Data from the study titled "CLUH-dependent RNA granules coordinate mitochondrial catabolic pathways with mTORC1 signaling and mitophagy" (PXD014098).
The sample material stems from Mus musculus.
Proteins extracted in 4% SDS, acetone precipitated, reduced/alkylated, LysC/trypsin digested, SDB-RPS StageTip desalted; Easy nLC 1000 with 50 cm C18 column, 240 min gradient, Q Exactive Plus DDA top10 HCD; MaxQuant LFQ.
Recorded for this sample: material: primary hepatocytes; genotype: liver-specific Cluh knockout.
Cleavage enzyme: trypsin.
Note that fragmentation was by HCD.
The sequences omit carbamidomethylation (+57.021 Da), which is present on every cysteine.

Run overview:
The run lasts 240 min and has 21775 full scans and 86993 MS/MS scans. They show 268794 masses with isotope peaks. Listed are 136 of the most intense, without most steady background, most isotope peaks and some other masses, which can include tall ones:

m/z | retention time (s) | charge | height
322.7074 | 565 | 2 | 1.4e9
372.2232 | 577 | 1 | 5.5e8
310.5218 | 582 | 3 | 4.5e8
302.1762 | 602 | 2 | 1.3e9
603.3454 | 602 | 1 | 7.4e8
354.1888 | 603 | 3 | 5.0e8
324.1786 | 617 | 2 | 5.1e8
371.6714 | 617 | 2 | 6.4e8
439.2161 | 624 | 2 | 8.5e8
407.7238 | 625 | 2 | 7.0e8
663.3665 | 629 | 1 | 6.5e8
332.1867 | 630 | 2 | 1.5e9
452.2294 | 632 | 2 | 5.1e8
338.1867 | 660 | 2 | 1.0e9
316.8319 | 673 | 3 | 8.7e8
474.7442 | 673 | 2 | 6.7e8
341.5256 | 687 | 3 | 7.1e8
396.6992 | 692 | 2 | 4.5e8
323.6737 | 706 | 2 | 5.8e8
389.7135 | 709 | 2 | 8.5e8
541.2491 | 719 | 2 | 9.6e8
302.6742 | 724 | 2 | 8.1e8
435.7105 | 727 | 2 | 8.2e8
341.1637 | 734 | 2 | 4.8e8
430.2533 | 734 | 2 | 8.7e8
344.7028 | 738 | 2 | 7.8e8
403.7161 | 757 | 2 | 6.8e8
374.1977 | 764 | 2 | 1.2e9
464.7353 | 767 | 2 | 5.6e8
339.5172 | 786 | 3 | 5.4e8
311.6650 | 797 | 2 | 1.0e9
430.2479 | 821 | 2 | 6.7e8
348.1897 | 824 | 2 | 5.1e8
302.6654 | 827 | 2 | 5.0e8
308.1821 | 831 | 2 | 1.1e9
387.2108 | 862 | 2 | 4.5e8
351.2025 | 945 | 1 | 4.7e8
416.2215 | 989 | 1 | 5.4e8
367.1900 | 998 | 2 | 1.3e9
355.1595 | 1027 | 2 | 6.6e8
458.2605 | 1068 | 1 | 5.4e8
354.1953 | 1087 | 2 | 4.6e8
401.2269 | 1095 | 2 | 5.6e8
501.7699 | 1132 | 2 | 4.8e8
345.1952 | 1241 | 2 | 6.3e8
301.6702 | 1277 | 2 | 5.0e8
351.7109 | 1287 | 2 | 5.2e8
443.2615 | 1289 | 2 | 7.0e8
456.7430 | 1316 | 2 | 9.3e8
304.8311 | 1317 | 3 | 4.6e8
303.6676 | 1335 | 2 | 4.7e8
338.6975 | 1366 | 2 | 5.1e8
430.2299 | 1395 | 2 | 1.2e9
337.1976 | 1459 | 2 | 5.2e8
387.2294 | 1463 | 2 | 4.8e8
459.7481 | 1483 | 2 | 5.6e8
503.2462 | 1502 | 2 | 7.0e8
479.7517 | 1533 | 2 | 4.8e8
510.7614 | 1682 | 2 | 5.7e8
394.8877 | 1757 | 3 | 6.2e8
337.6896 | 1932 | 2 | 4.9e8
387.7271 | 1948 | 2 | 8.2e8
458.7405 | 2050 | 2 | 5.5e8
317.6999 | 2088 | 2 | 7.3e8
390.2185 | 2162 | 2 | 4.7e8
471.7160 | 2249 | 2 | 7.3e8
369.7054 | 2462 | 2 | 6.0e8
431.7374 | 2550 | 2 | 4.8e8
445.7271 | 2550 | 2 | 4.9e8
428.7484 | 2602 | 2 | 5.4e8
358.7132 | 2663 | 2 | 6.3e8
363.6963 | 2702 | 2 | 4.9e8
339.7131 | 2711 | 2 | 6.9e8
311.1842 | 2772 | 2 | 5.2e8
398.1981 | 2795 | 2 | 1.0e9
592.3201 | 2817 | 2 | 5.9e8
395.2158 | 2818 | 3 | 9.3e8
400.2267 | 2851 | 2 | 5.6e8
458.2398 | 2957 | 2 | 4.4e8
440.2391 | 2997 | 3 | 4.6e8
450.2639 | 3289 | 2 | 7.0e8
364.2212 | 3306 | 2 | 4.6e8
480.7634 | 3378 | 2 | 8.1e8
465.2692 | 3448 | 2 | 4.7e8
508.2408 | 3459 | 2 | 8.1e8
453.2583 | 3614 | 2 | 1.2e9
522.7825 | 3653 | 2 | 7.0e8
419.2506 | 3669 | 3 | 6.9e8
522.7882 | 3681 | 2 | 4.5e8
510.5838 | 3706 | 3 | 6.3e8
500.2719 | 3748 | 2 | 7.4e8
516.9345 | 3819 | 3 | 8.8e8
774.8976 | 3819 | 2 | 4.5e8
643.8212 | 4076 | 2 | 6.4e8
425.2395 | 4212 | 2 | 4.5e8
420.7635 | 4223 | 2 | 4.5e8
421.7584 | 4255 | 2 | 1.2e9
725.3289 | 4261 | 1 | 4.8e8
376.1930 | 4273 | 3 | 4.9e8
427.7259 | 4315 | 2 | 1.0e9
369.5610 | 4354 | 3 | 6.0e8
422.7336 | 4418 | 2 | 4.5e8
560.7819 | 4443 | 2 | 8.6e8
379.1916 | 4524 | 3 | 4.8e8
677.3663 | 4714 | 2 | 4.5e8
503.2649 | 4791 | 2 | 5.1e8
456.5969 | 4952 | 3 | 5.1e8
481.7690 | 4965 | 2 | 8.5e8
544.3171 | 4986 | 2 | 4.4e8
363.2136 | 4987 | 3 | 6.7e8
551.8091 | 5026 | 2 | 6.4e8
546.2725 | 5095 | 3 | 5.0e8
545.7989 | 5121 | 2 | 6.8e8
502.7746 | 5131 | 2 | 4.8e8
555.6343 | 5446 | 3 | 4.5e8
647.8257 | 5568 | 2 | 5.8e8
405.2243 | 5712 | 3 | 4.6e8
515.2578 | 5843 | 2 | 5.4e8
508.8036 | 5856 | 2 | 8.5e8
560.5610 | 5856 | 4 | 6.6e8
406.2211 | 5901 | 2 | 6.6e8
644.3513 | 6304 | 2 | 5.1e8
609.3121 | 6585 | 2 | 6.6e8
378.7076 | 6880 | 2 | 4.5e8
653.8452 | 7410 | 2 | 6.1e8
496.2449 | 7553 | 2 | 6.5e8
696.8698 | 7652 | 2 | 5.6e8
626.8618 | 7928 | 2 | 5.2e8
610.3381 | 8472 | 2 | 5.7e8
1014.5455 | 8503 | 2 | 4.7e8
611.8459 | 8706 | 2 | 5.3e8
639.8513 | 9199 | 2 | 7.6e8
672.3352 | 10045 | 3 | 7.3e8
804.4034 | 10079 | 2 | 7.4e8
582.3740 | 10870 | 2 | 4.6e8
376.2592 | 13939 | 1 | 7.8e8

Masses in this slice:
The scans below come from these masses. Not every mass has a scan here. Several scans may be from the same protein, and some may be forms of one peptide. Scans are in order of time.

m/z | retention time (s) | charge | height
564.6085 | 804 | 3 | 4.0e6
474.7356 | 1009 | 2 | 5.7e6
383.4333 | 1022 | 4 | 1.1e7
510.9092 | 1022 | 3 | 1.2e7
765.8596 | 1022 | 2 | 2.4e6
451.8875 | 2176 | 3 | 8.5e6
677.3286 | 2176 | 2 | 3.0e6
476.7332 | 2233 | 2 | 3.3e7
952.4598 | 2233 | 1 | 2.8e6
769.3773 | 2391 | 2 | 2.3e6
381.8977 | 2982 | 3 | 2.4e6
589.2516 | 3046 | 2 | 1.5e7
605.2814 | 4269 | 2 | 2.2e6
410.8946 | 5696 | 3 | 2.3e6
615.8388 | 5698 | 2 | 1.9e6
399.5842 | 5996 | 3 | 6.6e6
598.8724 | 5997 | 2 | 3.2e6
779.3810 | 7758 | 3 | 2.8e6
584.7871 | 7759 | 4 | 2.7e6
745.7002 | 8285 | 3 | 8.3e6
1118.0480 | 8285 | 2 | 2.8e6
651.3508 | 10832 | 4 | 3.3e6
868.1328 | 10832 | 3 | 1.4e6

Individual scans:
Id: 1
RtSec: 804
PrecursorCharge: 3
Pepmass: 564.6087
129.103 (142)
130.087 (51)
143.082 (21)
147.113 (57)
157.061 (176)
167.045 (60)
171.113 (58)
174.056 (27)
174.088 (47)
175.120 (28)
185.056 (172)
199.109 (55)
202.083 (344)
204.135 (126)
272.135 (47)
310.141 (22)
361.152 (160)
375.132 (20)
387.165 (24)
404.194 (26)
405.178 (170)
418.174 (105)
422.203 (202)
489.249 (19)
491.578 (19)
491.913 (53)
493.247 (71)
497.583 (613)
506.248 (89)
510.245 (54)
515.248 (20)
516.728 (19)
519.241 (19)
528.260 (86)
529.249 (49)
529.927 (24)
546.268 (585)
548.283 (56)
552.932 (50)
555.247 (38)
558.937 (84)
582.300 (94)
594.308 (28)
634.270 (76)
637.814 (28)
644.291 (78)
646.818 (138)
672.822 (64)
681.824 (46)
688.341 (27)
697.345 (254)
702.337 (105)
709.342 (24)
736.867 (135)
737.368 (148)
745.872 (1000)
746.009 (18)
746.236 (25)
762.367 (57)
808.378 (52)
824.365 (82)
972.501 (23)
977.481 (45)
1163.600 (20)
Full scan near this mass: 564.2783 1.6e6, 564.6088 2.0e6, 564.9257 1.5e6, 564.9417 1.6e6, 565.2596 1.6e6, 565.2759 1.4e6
First choice: SNPTESVSKKDENEK
Estimated probability: 99%
Not ruled out: none
Protein: Motile sperm domain-containing protein 2 (Mospd2, Q9CWP6)
Explained peaks:
mz,ion
129.103,y1-H2O
130.087,y1-NH3
147.113,y1
171.113,PT-CO internal
174.088,a2
185.056,b2-NH3
199.109,PT internal
202.083,b2
489.249,y8++
497.583,y13+++
519.241,y4
558.937,prec-NH3+++
582.300,y10++
634.270,y5
637.814,y11-H2O++
646.818,y11++
688.341,y12-H2O++
697.345,y12++
736.867,y13-H2O++
737.368,y13-H2O++ iso1
745.872,y13++
762.367,y6
1163.600,y10
Likely also present: KQEEEPQDDTASTSK [z=3] - b4 515.248, y6 594.308, b5 644.291, y7 709.342, y8 824.365

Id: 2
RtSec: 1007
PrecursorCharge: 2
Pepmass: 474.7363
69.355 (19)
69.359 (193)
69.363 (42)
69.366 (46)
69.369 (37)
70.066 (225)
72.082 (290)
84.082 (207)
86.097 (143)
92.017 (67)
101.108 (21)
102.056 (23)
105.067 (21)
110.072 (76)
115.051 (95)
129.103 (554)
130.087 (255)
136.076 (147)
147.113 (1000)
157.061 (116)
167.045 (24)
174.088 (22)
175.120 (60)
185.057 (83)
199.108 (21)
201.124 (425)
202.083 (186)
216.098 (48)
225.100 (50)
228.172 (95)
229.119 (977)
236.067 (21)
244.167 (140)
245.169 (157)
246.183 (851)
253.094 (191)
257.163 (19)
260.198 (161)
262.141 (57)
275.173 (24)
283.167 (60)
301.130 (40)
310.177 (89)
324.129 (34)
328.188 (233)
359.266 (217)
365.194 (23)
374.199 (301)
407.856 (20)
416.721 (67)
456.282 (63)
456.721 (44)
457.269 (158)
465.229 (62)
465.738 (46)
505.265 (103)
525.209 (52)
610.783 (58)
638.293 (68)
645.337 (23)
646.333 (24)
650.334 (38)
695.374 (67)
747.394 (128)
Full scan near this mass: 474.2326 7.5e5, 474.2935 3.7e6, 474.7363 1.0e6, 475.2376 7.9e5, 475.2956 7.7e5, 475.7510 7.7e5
First choice: DHASNIYK isolated at M+1
Estimated probability: 80%
Not ruled out: none
Explained peaks:
mz,ion
84.082,Imm-K-NH3
86.097,Imm-L/I
101.108,Imm-K
110.072,Imm-H
129.103,y1-H2O
130.087,y1-NH3
136.076,Imm-Y
147.113,y1
225.100,a2
253.094,b2
310.177,y2
324.129,b3
416.721,y7++
465.229,prec-H2O++
525.209,b5
638.293,b6
695.374,y6

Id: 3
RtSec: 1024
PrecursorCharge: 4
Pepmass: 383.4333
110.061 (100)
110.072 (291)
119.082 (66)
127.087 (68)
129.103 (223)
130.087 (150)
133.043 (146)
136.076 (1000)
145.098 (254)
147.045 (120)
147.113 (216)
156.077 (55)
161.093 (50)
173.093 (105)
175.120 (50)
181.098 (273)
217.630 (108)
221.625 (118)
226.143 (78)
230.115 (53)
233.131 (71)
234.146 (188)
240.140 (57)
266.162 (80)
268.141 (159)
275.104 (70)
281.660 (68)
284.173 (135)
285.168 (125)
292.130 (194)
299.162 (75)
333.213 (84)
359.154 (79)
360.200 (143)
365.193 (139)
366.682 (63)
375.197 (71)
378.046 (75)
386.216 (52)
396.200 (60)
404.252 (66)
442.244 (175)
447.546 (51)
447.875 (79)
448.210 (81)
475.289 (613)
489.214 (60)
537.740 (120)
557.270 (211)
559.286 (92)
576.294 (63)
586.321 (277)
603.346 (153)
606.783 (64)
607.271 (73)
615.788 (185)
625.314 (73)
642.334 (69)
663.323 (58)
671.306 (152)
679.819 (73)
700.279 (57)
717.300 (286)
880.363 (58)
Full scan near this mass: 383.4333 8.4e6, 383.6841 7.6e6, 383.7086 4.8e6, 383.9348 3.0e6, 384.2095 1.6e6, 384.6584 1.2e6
First choice: ATQRPPYCDGTHK
Estimated probability: 99%
Not ruled out: none
Protein: CDGSH iron-sulfur domain-containing protein 3, mitochondrial (Cisd3, B1AR13)
Explained peaks:
mz,ion
110.072,Imm-H
129.103,y1-H2O
130.087,y1-NH3
133.043,Imm-C(cam)
136.076,Imm-Y
145.098,a2
147.113,y1
173.093,b2
221.625,y4++
230.115,TQ internal
266.162,y2-H2O
284.173,y2
285.168,QR internal
359.154,y6++
386.216,TQR internal
442.244,y4
489.214,y8++
537.740,y9++
557.270,y5
606.783,y10-H2O++
607.271,y10-NH3++
615.788,y10++
671.306,y11-NH3++
679.819,y11++
700.279,y6-NH3
717.300,y6
880.363,y7

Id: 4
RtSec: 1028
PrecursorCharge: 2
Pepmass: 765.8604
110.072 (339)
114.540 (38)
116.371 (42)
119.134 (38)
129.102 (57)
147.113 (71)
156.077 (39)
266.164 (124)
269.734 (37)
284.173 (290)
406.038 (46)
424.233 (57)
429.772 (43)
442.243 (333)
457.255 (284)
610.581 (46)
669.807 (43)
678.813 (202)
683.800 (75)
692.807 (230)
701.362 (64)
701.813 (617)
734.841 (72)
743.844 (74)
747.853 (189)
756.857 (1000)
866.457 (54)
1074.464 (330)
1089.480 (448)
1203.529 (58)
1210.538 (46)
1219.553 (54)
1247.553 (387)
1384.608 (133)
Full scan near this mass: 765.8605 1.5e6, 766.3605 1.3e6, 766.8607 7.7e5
Same neutral mass as scan 3, in a different charge state and at about the same time. Recurring here: scan 3's y1, y2 and y4.
First choice: ATQRPPYCDGTHK
Estimated probability: 90%
Not ruled out: none
Protein: CDGSH iron-sulfur domain-containing protein 3, mitochondrial (Cisd3, B1AR13)
Explained peaks:
mz,ion
110.072,Imm-H
129.102,y1-H2O
147.113,y1
266.164,y2-H2O
284.173,y2
424.233,y4-H2O
442.243,y4
457.255,b4
683.800,b12-H2O++
692.807,b12++
756.857,prec-H2O++
1074.464,y9
1089.480,b9
1219.553,a11
1247.553,b11
1384.608,b12

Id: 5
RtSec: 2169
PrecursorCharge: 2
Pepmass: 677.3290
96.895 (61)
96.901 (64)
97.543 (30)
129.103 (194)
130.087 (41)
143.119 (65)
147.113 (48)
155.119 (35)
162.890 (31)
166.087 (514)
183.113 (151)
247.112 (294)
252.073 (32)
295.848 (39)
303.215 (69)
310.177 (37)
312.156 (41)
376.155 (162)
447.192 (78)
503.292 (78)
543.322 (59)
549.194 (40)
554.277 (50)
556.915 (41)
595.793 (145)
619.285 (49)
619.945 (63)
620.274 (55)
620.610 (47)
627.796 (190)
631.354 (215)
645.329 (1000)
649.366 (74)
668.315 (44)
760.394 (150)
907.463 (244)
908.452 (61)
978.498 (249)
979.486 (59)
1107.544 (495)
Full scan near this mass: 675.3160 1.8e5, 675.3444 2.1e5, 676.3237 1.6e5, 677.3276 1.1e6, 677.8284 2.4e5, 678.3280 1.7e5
First choice: VM(+15.99)EAFEQAERK
Estimated probability: 99%
Not ruled out: none
Protein: 2-oxoisovalerate dehydrogenase subunit alpha, mitochondrial (Bckdha, P50136)
Explained peaks:
mz,ion
129.103,y1-H2O
130.087,y1-NH3
147.113,y1
183.113,b2-CH4SO
247.112,b2
303.215,y2
312.156,b3-CH4SO
376.155,b3
447.192,b4
503.292,y4
554.277,y9++
595.793,y10-CH4SO++
619.285,y10-NH3++
627.796,y10++
631.354,y5
645.329,prec-CH4SO++
760.394,y6
907.463,y7
978.498,y8
1107.544,y9

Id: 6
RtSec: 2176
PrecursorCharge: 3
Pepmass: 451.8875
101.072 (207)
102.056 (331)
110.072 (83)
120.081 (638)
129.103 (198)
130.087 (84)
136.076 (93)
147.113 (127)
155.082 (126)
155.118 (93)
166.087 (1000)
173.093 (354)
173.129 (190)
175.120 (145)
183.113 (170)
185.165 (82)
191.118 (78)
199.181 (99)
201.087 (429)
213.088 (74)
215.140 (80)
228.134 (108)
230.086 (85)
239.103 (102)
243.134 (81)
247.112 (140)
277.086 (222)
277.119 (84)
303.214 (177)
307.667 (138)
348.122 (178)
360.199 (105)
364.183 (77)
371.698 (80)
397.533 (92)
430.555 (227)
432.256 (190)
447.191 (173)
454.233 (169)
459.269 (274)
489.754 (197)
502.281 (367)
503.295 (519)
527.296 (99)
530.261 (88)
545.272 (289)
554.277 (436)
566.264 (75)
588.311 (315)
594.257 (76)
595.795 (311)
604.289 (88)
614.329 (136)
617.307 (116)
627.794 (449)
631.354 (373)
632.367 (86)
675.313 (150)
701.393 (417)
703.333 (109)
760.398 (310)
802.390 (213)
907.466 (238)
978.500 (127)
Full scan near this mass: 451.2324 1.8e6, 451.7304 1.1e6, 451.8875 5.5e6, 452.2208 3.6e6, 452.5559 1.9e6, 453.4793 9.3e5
Same neutral mass as scan 5, at another charge and at about the same time. The peaks in common include scan 5's y2, y4, y5, y6, y7, y8, y9++ and y10++.
First choice: VM(+15.99)EAFEQAERK
Estimated probability: 99%
Not ruled out: none
Protein: 2-oxoisovalerate dehydrogenase subunit alpha, mitochondrial (Bckdha, P50136)
Explained peaks:
mz,ion
101.072,Imm-Q
102.056,Imm-E
120.081,Imm-F
129.103,y1-H2O
130.087,y1-NH3
147.113,y1
183.113,b2-CH4SO
247.112,b2
303.214,y2
307.667,y5-NH3++
348.122,M(+15.99)EA internal
371.698,y6-H2O++
430.555,prec-CH4SO+++
432.256,y3
447.191,b4
454.233,y7++
489.754,y8++
503.295,y4
530.261,b5-CH4SO
545.272,y9-H2O++
554.277,y9++
566.264,a5
594.257,b5
595.795,y10-CH4SO++
614.329,y5-NH3
627.794,y10++
631.354,y5
760.398,y6
907.466,y7
978.500,y8
Likely also present: AELEVQGR [z=2] - y1 175.120, b2 201.087, y3 360.199, y4 459.269, y5 588.311, y6 701.393

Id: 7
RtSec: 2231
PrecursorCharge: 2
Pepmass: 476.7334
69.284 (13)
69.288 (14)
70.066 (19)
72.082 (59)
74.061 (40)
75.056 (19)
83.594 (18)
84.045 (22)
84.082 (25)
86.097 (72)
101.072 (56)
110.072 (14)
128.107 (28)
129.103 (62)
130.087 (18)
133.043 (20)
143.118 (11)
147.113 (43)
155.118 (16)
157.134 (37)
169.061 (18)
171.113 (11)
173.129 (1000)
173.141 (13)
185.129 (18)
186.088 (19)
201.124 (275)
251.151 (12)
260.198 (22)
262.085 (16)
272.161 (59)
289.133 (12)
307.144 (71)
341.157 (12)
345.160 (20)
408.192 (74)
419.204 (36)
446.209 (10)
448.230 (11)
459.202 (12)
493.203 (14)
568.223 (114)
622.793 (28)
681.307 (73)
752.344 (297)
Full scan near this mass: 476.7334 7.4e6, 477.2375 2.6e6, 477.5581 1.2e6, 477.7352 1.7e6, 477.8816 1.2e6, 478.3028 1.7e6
First choice: TVALCTCK
Estimated probability: 99%
Not ruled out: none
Protein: CDGSH iron-sulfur domain-containing protein 3, mitochondrial (Cisd3, B1AR13)
Explained peaks:
mz,ion
72.082,Imm-V
74.061,a1
84.082,Imm-K-NH3
86.097,Imm-L/I
129.103,y1-H2O
130.087,y1-NH3
133.043,Imm-C(cam)
143.118,VA-CO internal
147.113,y1
157.134,AL-CO internal
171.113,VA internal
173.129,a2
185.129,AL internal
201.124,b2
262.085,CT internal
272.161,b3
289.133,y2-H2O
307.144,y2
341.157,y5++
345.160,ALC internal
408.192,y3
446.209,ALCT internal
568.223,y4
681.307,y5
752.344,y6

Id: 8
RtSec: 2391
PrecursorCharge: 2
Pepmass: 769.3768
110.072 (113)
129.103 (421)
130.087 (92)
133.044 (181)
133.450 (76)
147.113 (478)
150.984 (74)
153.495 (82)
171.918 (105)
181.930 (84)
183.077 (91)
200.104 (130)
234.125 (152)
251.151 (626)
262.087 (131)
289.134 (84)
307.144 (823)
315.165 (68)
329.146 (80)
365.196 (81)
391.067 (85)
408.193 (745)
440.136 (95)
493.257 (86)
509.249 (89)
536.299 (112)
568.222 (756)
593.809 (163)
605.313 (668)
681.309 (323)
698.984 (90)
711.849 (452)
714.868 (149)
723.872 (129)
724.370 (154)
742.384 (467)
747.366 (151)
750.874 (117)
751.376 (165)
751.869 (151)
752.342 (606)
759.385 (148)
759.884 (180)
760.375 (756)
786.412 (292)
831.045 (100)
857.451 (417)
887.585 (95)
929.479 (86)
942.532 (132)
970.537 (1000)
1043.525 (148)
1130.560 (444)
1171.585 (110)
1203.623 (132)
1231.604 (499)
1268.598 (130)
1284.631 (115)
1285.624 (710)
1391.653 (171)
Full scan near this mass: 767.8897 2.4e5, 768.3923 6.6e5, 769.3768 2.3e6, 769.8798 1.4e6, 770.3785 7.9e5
Against scan 7, the neutral mass is about 585.29 Da heavier. The peaks in common include that scan's y1, y2, y3, y4, y5 and y6. Moved by the same mass: that scan's b2 to 786.412 (b7 here), b3 to 857.451 (b8 here).
First choice: AQETRTVALCTCK
Estimated probability: 99%
Not ruled out: none
Protein: CDGSH iron-sulfur domain-containing protein 3, mitochondrial (Cisd3, B1AR13)
Explained peaks:
mz,ion
129.103,y1-H2O
130.087,y1-NH3
133.044,Imm-C(cam)
147.113,y1
183.077,b2-NH3
200.104,b2
262.087,CT internal
289.134,y2-H2O
307.144,y2
329.146,b3
408.193,y3
568.222,y4
605.313,y10++
681.309,y5
752.342,y6
760.375,prec-H2O++
786.412,b7
857.451,b8
970.537,b9
1130.560,b10
1203.623,a11
1231.604,b11
1391.653,b12

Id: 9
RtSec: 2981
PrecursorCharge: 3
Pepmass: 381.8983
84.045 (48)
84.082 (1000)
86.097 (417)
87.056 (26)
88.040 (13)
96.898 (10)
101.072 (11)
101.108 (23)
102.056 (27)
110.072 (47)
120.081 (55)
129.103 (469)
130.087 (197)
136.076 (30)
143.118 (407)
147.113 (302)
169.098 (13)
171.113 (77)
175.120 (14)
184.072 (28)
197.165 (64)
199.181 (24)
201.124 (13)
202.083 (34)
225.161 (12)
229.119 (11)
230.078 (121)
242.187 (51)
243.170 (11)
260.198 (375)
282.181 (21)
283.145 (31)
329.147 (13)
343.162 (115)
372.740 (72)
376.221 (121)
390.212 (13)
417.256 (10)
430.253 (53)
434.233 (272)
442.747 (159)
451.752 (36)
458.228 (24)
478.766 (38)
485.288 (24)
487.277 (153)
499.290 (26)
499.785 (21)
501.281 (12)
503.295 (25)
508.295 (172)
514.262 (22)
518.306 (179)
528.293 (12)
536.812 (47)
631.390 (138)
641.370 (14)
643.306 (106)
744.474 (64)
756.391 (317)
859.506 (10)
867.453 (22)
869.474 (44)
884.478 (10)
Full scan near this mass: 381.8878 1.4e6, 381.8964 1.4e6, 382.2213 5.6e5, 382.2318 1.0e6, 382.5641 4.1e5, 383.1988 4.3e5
First choice: KLERLEDLK
Estimated probability: 85%
Not ruled out: none
Protein: Gag-Pol polyprotein (gag-pro-pol, G4V4Z1)
Explained peaks:
mz,ion
84.045,Imm-E-H2O
84.082,Imm-K-NH3
86.097,Imm-L/I
88.040,Imm-D
101.108,a1
102.056,Imm-E
129.103,y1-H2O
130.087,y1-NH3
147.113,y1
225.161,b2-NH3
242.187,b2
243.170,y2-NH3
260.198,y2
376.221,prec-NH3+++
434.233,b7-NH3++
442.747,b7++
451.752,y7++
499.290,b8++
499.785,y8-NH3++
508.295,y8++
514.262,RLED internal
867.453,b7-NH3
884.478,b7

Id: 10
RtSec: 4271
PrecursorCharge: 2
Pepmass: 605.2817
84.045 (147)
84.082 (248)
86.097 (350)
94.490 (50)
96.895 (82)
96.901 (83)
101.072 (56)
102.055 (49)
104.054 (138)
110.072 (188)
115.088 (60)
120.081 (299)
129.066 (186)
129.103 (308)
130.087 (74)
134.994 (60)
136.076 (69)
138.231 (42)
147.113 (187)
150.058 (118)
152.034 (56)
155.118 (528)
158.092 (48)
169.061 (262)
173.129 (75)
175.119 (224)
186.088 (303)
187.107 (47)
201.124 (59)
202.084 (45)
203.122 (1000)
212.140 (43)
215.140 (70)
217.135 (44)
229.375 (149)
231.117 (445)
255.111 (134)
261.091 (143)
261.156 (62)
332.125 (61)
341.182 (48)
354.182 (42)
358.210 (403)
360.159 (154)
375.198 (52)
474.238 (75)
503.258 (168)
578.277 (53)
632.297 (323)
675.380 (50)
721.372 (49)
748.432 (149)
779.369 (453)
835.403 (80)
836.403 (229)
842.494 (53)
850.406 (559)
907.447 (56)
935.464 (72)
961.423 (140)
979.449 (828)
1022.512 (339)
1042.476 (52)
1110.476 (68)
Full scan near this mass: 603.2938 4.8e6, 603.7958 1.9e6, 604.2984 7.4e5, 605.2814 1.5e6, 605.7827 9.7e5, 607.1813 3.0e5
First choice: VMEAFEQAER
Estimated probability: 99%
Not ruled out: none
Protein: 2-oxoisovalerate dehydrogenase subunit alpha, mitochondrial (Bckdha, P50136)
Explained peaks:
mz,ion
84.045,Imm-E-H2O
101.072,Imm-Q
102.055,Imm-E
104.054,Imm-M
120.081,Imm-F
158.092,y1-NH3
175.119,y1
203.122,a2
231.117,b2
261.091,ME internal
332.125,MEA internal
360.159,b3
375.198,y3
503.258,y4
632.297,y5
779.369,y6
850.406,y7
979.449,y8

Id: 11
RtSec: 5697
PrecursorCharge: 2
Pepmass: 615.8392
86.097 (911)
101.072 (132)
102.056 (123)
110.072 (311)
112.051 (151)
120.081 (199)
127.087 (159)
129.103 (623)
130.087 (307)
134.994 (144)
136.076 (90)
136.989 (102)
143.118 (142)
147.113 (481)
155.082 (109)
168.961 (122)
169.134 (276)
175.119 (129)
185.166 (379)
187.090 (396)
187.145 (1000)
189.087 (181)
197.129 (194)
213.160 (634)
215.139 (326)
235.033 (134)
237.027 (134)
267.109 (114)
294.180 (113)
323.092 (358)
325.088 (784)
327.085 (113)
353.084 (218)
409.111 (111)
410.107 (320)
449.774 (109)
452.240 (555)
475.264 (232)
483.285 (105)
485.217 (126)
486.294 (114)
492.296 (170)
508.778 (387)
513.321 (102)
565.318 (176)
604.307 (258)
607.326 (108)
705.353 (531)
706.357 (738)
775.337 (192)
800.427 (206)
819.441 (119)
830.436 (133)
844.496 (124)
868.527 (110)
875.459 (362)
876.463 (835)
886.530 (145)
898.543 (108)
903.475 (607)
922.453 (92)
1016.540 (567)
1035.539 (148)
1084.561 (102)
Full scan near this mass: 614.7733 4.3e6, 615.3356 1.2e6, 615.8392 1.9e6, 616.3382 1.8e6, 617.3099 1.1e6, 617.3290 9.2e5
First choice: TLGDLVREAEK
Estimated probability: 90%
Not ruled out: none
Protein: Gag-Pol polyprotein (gag-pro-pol, G4V4Z1)
Explained peaks:
mz,ion
86.097,Imm-L/I
102.056,Imm-E
129.103,y1-H2O
130.087,y1-NH3
147.113,y1
187.145,a2
197.129,b2-H2O
215.139,b2
508.778,y9++
565.318,y10++
607.326,prec-NH3++
844.496,y7
1016.540,y9
1084.561,b10

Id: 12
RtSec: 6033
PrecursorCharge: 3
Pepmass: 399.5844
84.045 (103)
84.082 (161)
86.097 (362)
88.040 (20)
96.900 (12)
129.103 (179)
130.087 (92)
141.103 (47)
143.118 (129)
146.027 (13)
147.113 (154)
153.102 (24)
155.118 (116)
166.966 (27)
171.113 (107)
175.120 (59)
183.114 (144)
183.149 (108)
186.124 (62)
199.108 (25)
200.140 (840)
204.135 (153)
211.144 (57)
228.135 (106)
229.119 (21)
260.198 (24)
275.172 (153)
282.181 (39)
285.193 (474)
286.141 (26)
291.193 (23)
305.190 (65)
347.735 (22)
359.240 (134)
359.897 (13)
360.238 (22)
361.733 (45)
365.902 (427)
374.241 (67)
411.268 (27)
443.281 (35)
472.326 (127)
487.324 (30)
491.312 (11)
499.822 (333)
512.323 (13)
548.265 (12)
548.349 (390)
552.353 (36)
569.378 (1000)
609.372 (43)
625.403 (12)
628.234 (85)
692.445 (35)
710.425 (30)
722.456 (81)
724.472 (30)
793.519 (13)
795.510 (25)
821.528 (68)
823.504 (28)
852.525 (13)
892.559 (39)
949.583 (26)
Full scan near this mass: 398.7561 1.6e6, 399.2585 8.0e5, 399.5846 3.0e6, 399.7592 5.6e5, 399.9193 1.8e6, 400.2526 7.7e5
First choice: TPIRLELVAGK
Estimated probability: 99%
Not ruled out: none
Protein: CDGSH iron-sulfur domain-containing protein 3, mitochondrial (Cisd3, B1AR13)
Explained peaks:
mz,ion
84.045,Imm-E-H2O
84.082,Imm-K-NH3
86.097,Imm-L/I
129.103,y1-H2O
130.087,y1-NH3
147.113,y1
171.113,a2
186.124,y2-H2O
199.108,b2
204.135,y2
228.135,VAG internal
275.172,y3
291.193,b5++
365.902,y10+++
374.241,y4
443.281,y8++
487.324,y5
491.312,y9-NH3++
499.822,y9++
512.323,IRLE internal
548.349,y10++
609.372,PIRLE internal
710.425,b6
722.456,PIRLEL internal
795.510,a7
823.504,b7

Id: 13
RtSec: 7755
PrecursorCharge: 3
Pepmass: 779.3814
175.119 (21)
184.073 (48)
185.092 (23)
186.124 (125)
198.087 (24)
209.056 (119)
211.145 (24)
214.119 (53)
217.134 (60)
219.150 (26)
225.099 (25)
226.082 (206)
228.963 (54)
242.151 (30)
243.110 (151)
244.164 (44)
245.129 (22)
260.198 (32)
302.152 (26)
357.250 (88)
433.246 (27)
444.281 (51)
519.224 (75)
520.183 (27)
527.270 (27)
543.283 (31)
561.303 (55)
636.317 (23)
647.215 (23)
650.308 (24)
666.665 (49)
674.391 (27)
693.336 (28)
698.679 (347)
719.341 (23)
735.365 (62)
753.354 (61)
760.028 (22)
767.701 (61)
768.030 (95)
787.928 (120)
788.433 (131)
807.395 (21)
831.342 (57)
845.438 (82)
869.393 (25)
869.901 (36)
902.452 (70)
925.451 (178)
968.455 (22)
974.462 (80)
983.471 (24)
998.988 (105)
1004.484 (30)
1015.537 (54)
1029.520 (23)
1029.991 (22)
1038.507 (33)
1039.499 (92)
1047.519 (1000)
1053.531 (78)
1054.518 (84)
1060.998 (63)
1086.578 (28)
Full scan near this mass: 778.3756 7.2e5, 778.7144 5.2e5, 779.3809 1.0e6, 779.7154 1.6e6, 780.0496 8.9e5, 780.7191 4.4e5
First choice: NQPFCDGSHFFQRTGLSPLK
Estimated probability: 90%
Not ruled out: none
Protein: CDGSH iron-sulfur domain-containing protein 3, mitochondrial (Cisd3, B1AR13)
Explained peaks:
mz,ion
185.092,SP internal
211.145,PL internal
217.134,PF-CO internal
225.099,b2-H2O
226.082,b2-NH3
243.110,b2
245.129,PF internal
260.198,y2
357.250,y3
444.281,y4
698.679,y18+++
787.928,y14++
788.433,y14++ iso1
845.438,y15++
925.451,y16++
998.988,y17++
1038.507,y18-H2O++
1047.519,y18++

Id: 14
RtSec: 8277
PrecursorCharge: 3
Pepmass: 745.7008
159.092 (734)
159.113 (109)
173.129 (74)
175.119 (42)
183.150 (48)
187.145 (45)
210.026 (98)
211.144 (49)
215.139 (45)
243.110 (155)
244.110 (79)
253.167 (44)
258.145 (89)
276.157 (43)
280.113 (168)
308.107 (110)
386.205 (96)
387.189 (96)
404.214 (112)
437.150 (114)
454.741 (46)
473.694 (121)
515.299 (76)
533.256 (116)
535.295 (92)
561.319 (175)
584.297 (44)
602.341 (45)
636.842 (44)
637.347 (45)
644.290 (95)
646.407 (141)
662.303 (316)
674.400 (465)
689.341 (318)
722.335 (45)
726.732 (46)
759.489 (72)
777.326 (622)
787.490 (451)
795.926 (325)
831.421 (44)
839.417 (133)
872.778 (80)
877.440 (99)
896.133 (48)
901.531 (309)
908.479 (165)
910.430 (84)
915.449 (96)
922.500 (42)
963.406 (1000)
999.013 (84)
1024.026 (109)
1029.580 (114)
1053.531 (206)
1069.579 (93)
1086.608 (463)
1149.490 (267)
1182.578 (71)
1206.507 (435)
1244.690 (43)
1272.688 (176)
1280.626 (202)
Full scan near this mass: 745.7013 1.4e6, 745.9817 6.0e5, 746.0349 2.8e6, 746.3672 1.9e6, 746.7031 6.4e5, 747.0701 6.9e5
First choice: LRQYLLNQGWWDEEQEK
Estimated probability: 99%
Not ruled out: none
Protein: 2-oxoisovalerate dehydrogenase subunit alpha, mitochondrial (Bckdha, P50136)
Explained peaks:
mz,ion
159.092,Imm-W
243.110,NQ internal
244.110,GW internal
253.167,b2-NH3
258.145,y2-H2O
276.157,y2
386.205,y3-H2O
387.189,y3-NH3
404.214,y3
473.694,y7-NH3++
515.299,b8++
533.256,y4
535.295,b9-NH3++
561.319,b4
636.842,b10++
637.347,b10++ iso1
644.290,y5-H2O
646.407,a5
662.303,y5
674.400,b5
759.489,a6
777.326,y6
787.490,b6
901.531,b7
910.430,y14-H2O++
963.406,y7
1029.580,b8
1069.579,b9-NH3
1086.608,b9
1149.490,y8
1206.507,y9
1244.690,a10
1272.688,b10

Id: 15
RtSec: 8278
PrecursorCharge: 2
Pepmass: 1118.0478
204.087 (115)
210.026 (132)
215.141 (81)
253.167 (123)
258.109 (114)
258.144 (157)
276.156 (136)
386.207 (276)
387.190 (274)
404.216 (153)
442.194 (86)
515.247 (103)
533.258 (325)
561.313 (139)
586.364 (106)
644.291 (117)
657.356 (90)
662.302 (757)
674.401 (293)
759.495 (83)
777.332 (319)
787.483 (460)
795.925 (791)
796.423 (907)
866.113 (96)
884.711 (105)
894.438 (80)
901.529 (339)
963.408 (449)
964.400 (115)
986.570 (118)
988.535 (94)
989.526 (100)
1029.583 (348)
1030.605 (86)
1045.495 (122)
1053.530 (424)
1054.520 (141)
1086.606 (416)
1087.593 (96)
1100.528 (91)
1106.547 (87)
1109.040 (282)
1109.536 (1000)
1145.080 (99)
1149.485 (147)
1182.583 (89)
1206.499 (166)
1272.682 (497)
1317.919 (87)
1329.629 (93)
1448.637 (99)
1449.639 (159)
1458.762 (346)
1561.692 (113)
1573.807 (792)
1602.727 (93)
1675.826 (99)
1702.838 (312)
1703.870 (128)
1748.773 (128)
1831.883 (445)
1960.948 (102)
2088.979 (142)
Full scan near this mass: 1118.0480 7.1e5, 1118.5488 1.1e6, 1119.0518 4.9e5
The same neutral mass as scan 14, at another charge and at about the same time. The peaks in common include that scan's y2, y3, y4, y5, y6, y7, y8 and y9.
First choice: LRQYLLNQGWWDEEQEK
Estimated probability: 99%
Not ruled out: none
Protein: 2-oxoisovalerate dehydrogenase subunit alpha, mitochondrial (Bckdha, P50136)
Explained peaks:
mz,ion
253.167,b2-NH3
258.109,EQ internal
258.144,y2-H2O
276.156,y2
386.207,y3-H2O
387.190,y3-NH3
404.216,y3
515.247,y4-H2O
533.258,y4
561.313,b4
644.291,y5-H2O
662.302,y5
674.401,b5
777.332,y6
787.483,b6
901.529,b7
963.408,y7
1029.583,b8
1086.606,b9
1109.040,prec-H2O++
1109.536,prec-NH3++
1149.485,y8
1206.499,y9
1272.682,b10
1458.762,b11
1561.692,y12
1573.807,b12
1702.838,b13
1831.883,b14
2088.979,b16

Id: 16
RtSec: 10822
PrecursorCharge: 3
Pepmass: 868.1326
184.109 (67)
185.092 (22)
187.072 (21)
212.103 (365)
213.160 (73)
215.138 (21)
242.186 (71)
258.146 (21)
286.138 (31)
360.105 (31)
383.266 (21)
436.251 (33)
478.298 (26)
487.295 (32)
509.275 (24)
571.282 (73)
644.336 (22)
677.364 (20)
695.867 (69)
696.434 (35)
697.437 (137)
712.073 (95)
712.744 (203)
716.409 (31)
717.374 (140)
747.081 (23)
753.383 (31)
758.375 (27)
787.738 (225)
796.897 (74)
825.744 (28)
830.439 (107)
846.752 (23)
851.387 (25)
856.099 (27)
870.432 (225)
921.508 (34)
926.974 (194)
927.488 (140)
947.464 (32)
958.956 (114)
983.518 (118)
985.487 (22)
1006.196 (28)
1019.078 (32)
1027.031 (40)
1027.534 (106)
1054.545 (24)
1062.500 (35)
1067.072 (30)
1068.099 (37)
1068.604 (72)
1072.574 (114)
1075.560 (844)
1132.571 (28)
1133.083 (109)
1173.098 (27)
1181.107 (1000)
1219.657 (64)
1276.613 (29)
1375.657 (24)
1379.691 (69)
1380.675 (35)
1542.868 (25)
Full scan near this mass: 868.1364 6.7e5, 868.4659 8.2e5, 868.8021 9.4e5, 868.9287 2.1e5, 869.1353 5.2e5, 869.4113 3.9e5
First choice: LKPNPSLLFSDVYQEMPAQLRR
Estimated probability: 99%
Not ruled out: none
Protein: 2-oxoisovalerate dehydrogenase subunit alpha, mitochondrial (Bckdha, P50136)
Explained peaks:
mz,ion
184.109,PN-CO internal
185.092,PS internal
212.103,PN internal
242.186,b2
436.251,y7++
509.275,PNPSL internal
695.867,y11++
753.383,y12++
787.738,y20+++
796.897,y13++
830.439,y21+++
870.432,y14++
926.974,y15++
983.518,y16++
1027.031,y17++
1075.560,y18++
1132.571,y19++
1181.107,y20++

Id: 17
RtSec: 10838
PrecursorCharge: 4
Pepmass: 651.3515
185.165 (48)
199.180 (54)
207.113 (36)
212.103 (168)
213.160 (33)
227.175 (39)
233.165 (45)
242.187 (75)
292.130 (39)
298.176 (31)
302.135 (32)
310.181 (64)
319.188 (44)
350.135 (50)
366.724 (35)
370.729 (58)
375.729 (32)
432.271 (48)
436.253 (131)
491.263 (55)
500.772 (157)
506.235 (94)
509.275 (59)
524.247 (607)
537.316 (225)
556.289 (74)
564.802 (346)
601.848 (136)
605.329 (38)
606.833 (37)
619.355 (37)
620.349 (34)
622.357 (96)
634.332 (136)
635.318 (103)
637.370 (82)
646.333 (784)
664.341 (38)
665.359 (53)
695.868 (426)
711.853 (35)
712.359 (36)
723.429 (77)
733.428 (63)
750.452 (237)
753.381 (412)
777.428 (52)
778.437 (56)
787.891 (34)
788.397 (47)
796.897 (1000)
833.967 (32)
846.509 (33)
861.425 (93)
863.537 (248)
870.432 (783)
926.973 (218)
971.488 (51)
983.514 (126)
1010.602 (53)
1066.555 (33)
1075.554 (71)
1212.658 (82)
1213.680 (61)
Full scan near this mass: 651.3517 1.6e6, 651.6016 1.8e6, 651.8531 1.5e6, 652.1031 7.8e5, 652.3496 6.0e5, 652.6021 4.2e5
Same neutral mass as scan 16, in a different charge state and at about the same time. Recurring here: scan 16's y7++, y11++, y12++, y13++, y14++, y15++, y16++ and y18++.
First choice: LKPNPSLLFSDVYQEMPAQLRR
Estimated probability: 99%
Not ruled out: none
Protein: 2-oxoisovalerate dehydrogenase subunit alpha, mitochondrial (Bckdha, P50136)
Explained peaks:
mz,ion
199.180,LL-CO internal
212.103,PN internal
227.175,LL internal
242.187,b2
292.130,YQ internal
298.176,PSL internal
302.135,SDV internal
310.181,b6-H2O++
319.188,b6++
350.135,FSD internal
366.724,b7-H2O++
370.729,y6++
375.729,b7++
432.271,b8++
436.253,y7++
500.772,y8++
509.275,PNPSL internal
556.289,y9-NH3++
564.802,y9++
606.833,b11++
619.355,b6-H2O
622.357,PNPSLL internal
637.370,b6
646.333,y10++
695.868,y11++
723.429,y6-NH3
733.428,b7-NH3
750.452,b7
753.381,y12++
787.891,y13-H2O++
788.397,y13-H2O++ iso1
796.897,y13++
846.509,b8-NH3
861.425,y14-H2O++
863.537,b8
870.432,y14++
926.973,y15++
971.488,b17-H2O++
983.514,y16++
1010.602,b9
1066.555,y18-H2O++
1075.554,y18++
1212.658,b11

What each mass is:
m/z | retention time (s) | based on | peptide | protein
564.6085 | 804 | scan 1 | SNPTESVSKKDENEK | Mospd2
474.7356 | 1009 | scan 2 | DHASNIYK isolated at M+1 (uncertain) | -
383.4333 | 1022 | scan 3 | ATQRPPYCDGTHK | Cisd3
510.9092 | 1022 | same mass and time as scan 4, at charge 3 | ATQRPPYCDGTHK | Cisd3
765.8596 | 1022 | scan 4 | ATQRPPYCDGTHK | Cisd3
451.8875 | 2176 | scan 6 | VM(+15.99)EAFEQAERK | Bckdha
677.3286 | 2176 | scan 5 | VM(+15.99)EAFEQAERK | Bckdha
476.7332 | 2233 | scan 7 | TVALCTCK | Cisd3
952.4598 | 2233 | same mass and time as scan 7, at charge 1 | TVALCTCK | Cisd3
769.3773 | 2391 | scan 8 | AQETRTVALCTCK | Cisd3
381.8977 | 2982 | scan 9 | KLERLEDLK | gag-pro-pol
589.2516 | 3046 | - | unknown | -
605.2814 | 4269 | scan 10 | VMEAFEQAER | Bckdha
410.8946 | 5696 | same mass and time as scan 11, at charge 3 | TLGDLVREAEK | gag-pro-pol
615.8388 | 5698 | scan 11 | TLGDLVREAEK | gag-pro-pol
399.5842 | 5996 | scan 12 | TPIRLELVAGK | Cisd3
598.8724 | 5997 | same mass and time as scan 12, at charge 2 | TPIRLELVAGK | Cisd3
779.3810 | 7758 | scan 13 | NQPFCDGSHFFQRTGLSPLK | Cisd3
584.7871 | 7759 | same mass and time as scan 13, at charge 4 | NQPFCDGSHFFQRTGLSPLK | Cisd3
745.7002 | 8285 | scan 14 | LRQYLLNQGWWDEEQEK | Bckdha
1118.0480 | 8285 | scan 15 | LRQYLLNQGWWDEEQEK | Bckdha
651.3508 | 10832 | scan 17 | LKPNPSLLFSDVYQEMPAQLRR | Bckdha
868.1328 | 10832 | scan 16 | LKPNPSLLFSDVYQEMPAQLRR | Bckdha

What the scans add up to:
- Scans 3, 4, 7, 8, 12 and 13: 5 peptides of CDGSH iron-sulfur domain-containing protein 3, mitochondrial (Cisd3, B1AR13). These scans cover residues 55-65, 77-96 and 99-124 of its 137 residues.
- Scans 5, 6, 10, 14, 15, 16 and 17: 4 peptides of 2-oxoisovalerate dehydrogenase subunit alpha, mitochondrial (Bckdha, P50136). These scans cover residues 361-377 and 387-419 of its 442 residues.
- Scans 9 and 11: 2 peptides of Gag-Pol polyprotein (gag-pro-pol, G4V4Z1). These scans cover residues 406-414 and 417-427 of its 1737 residues.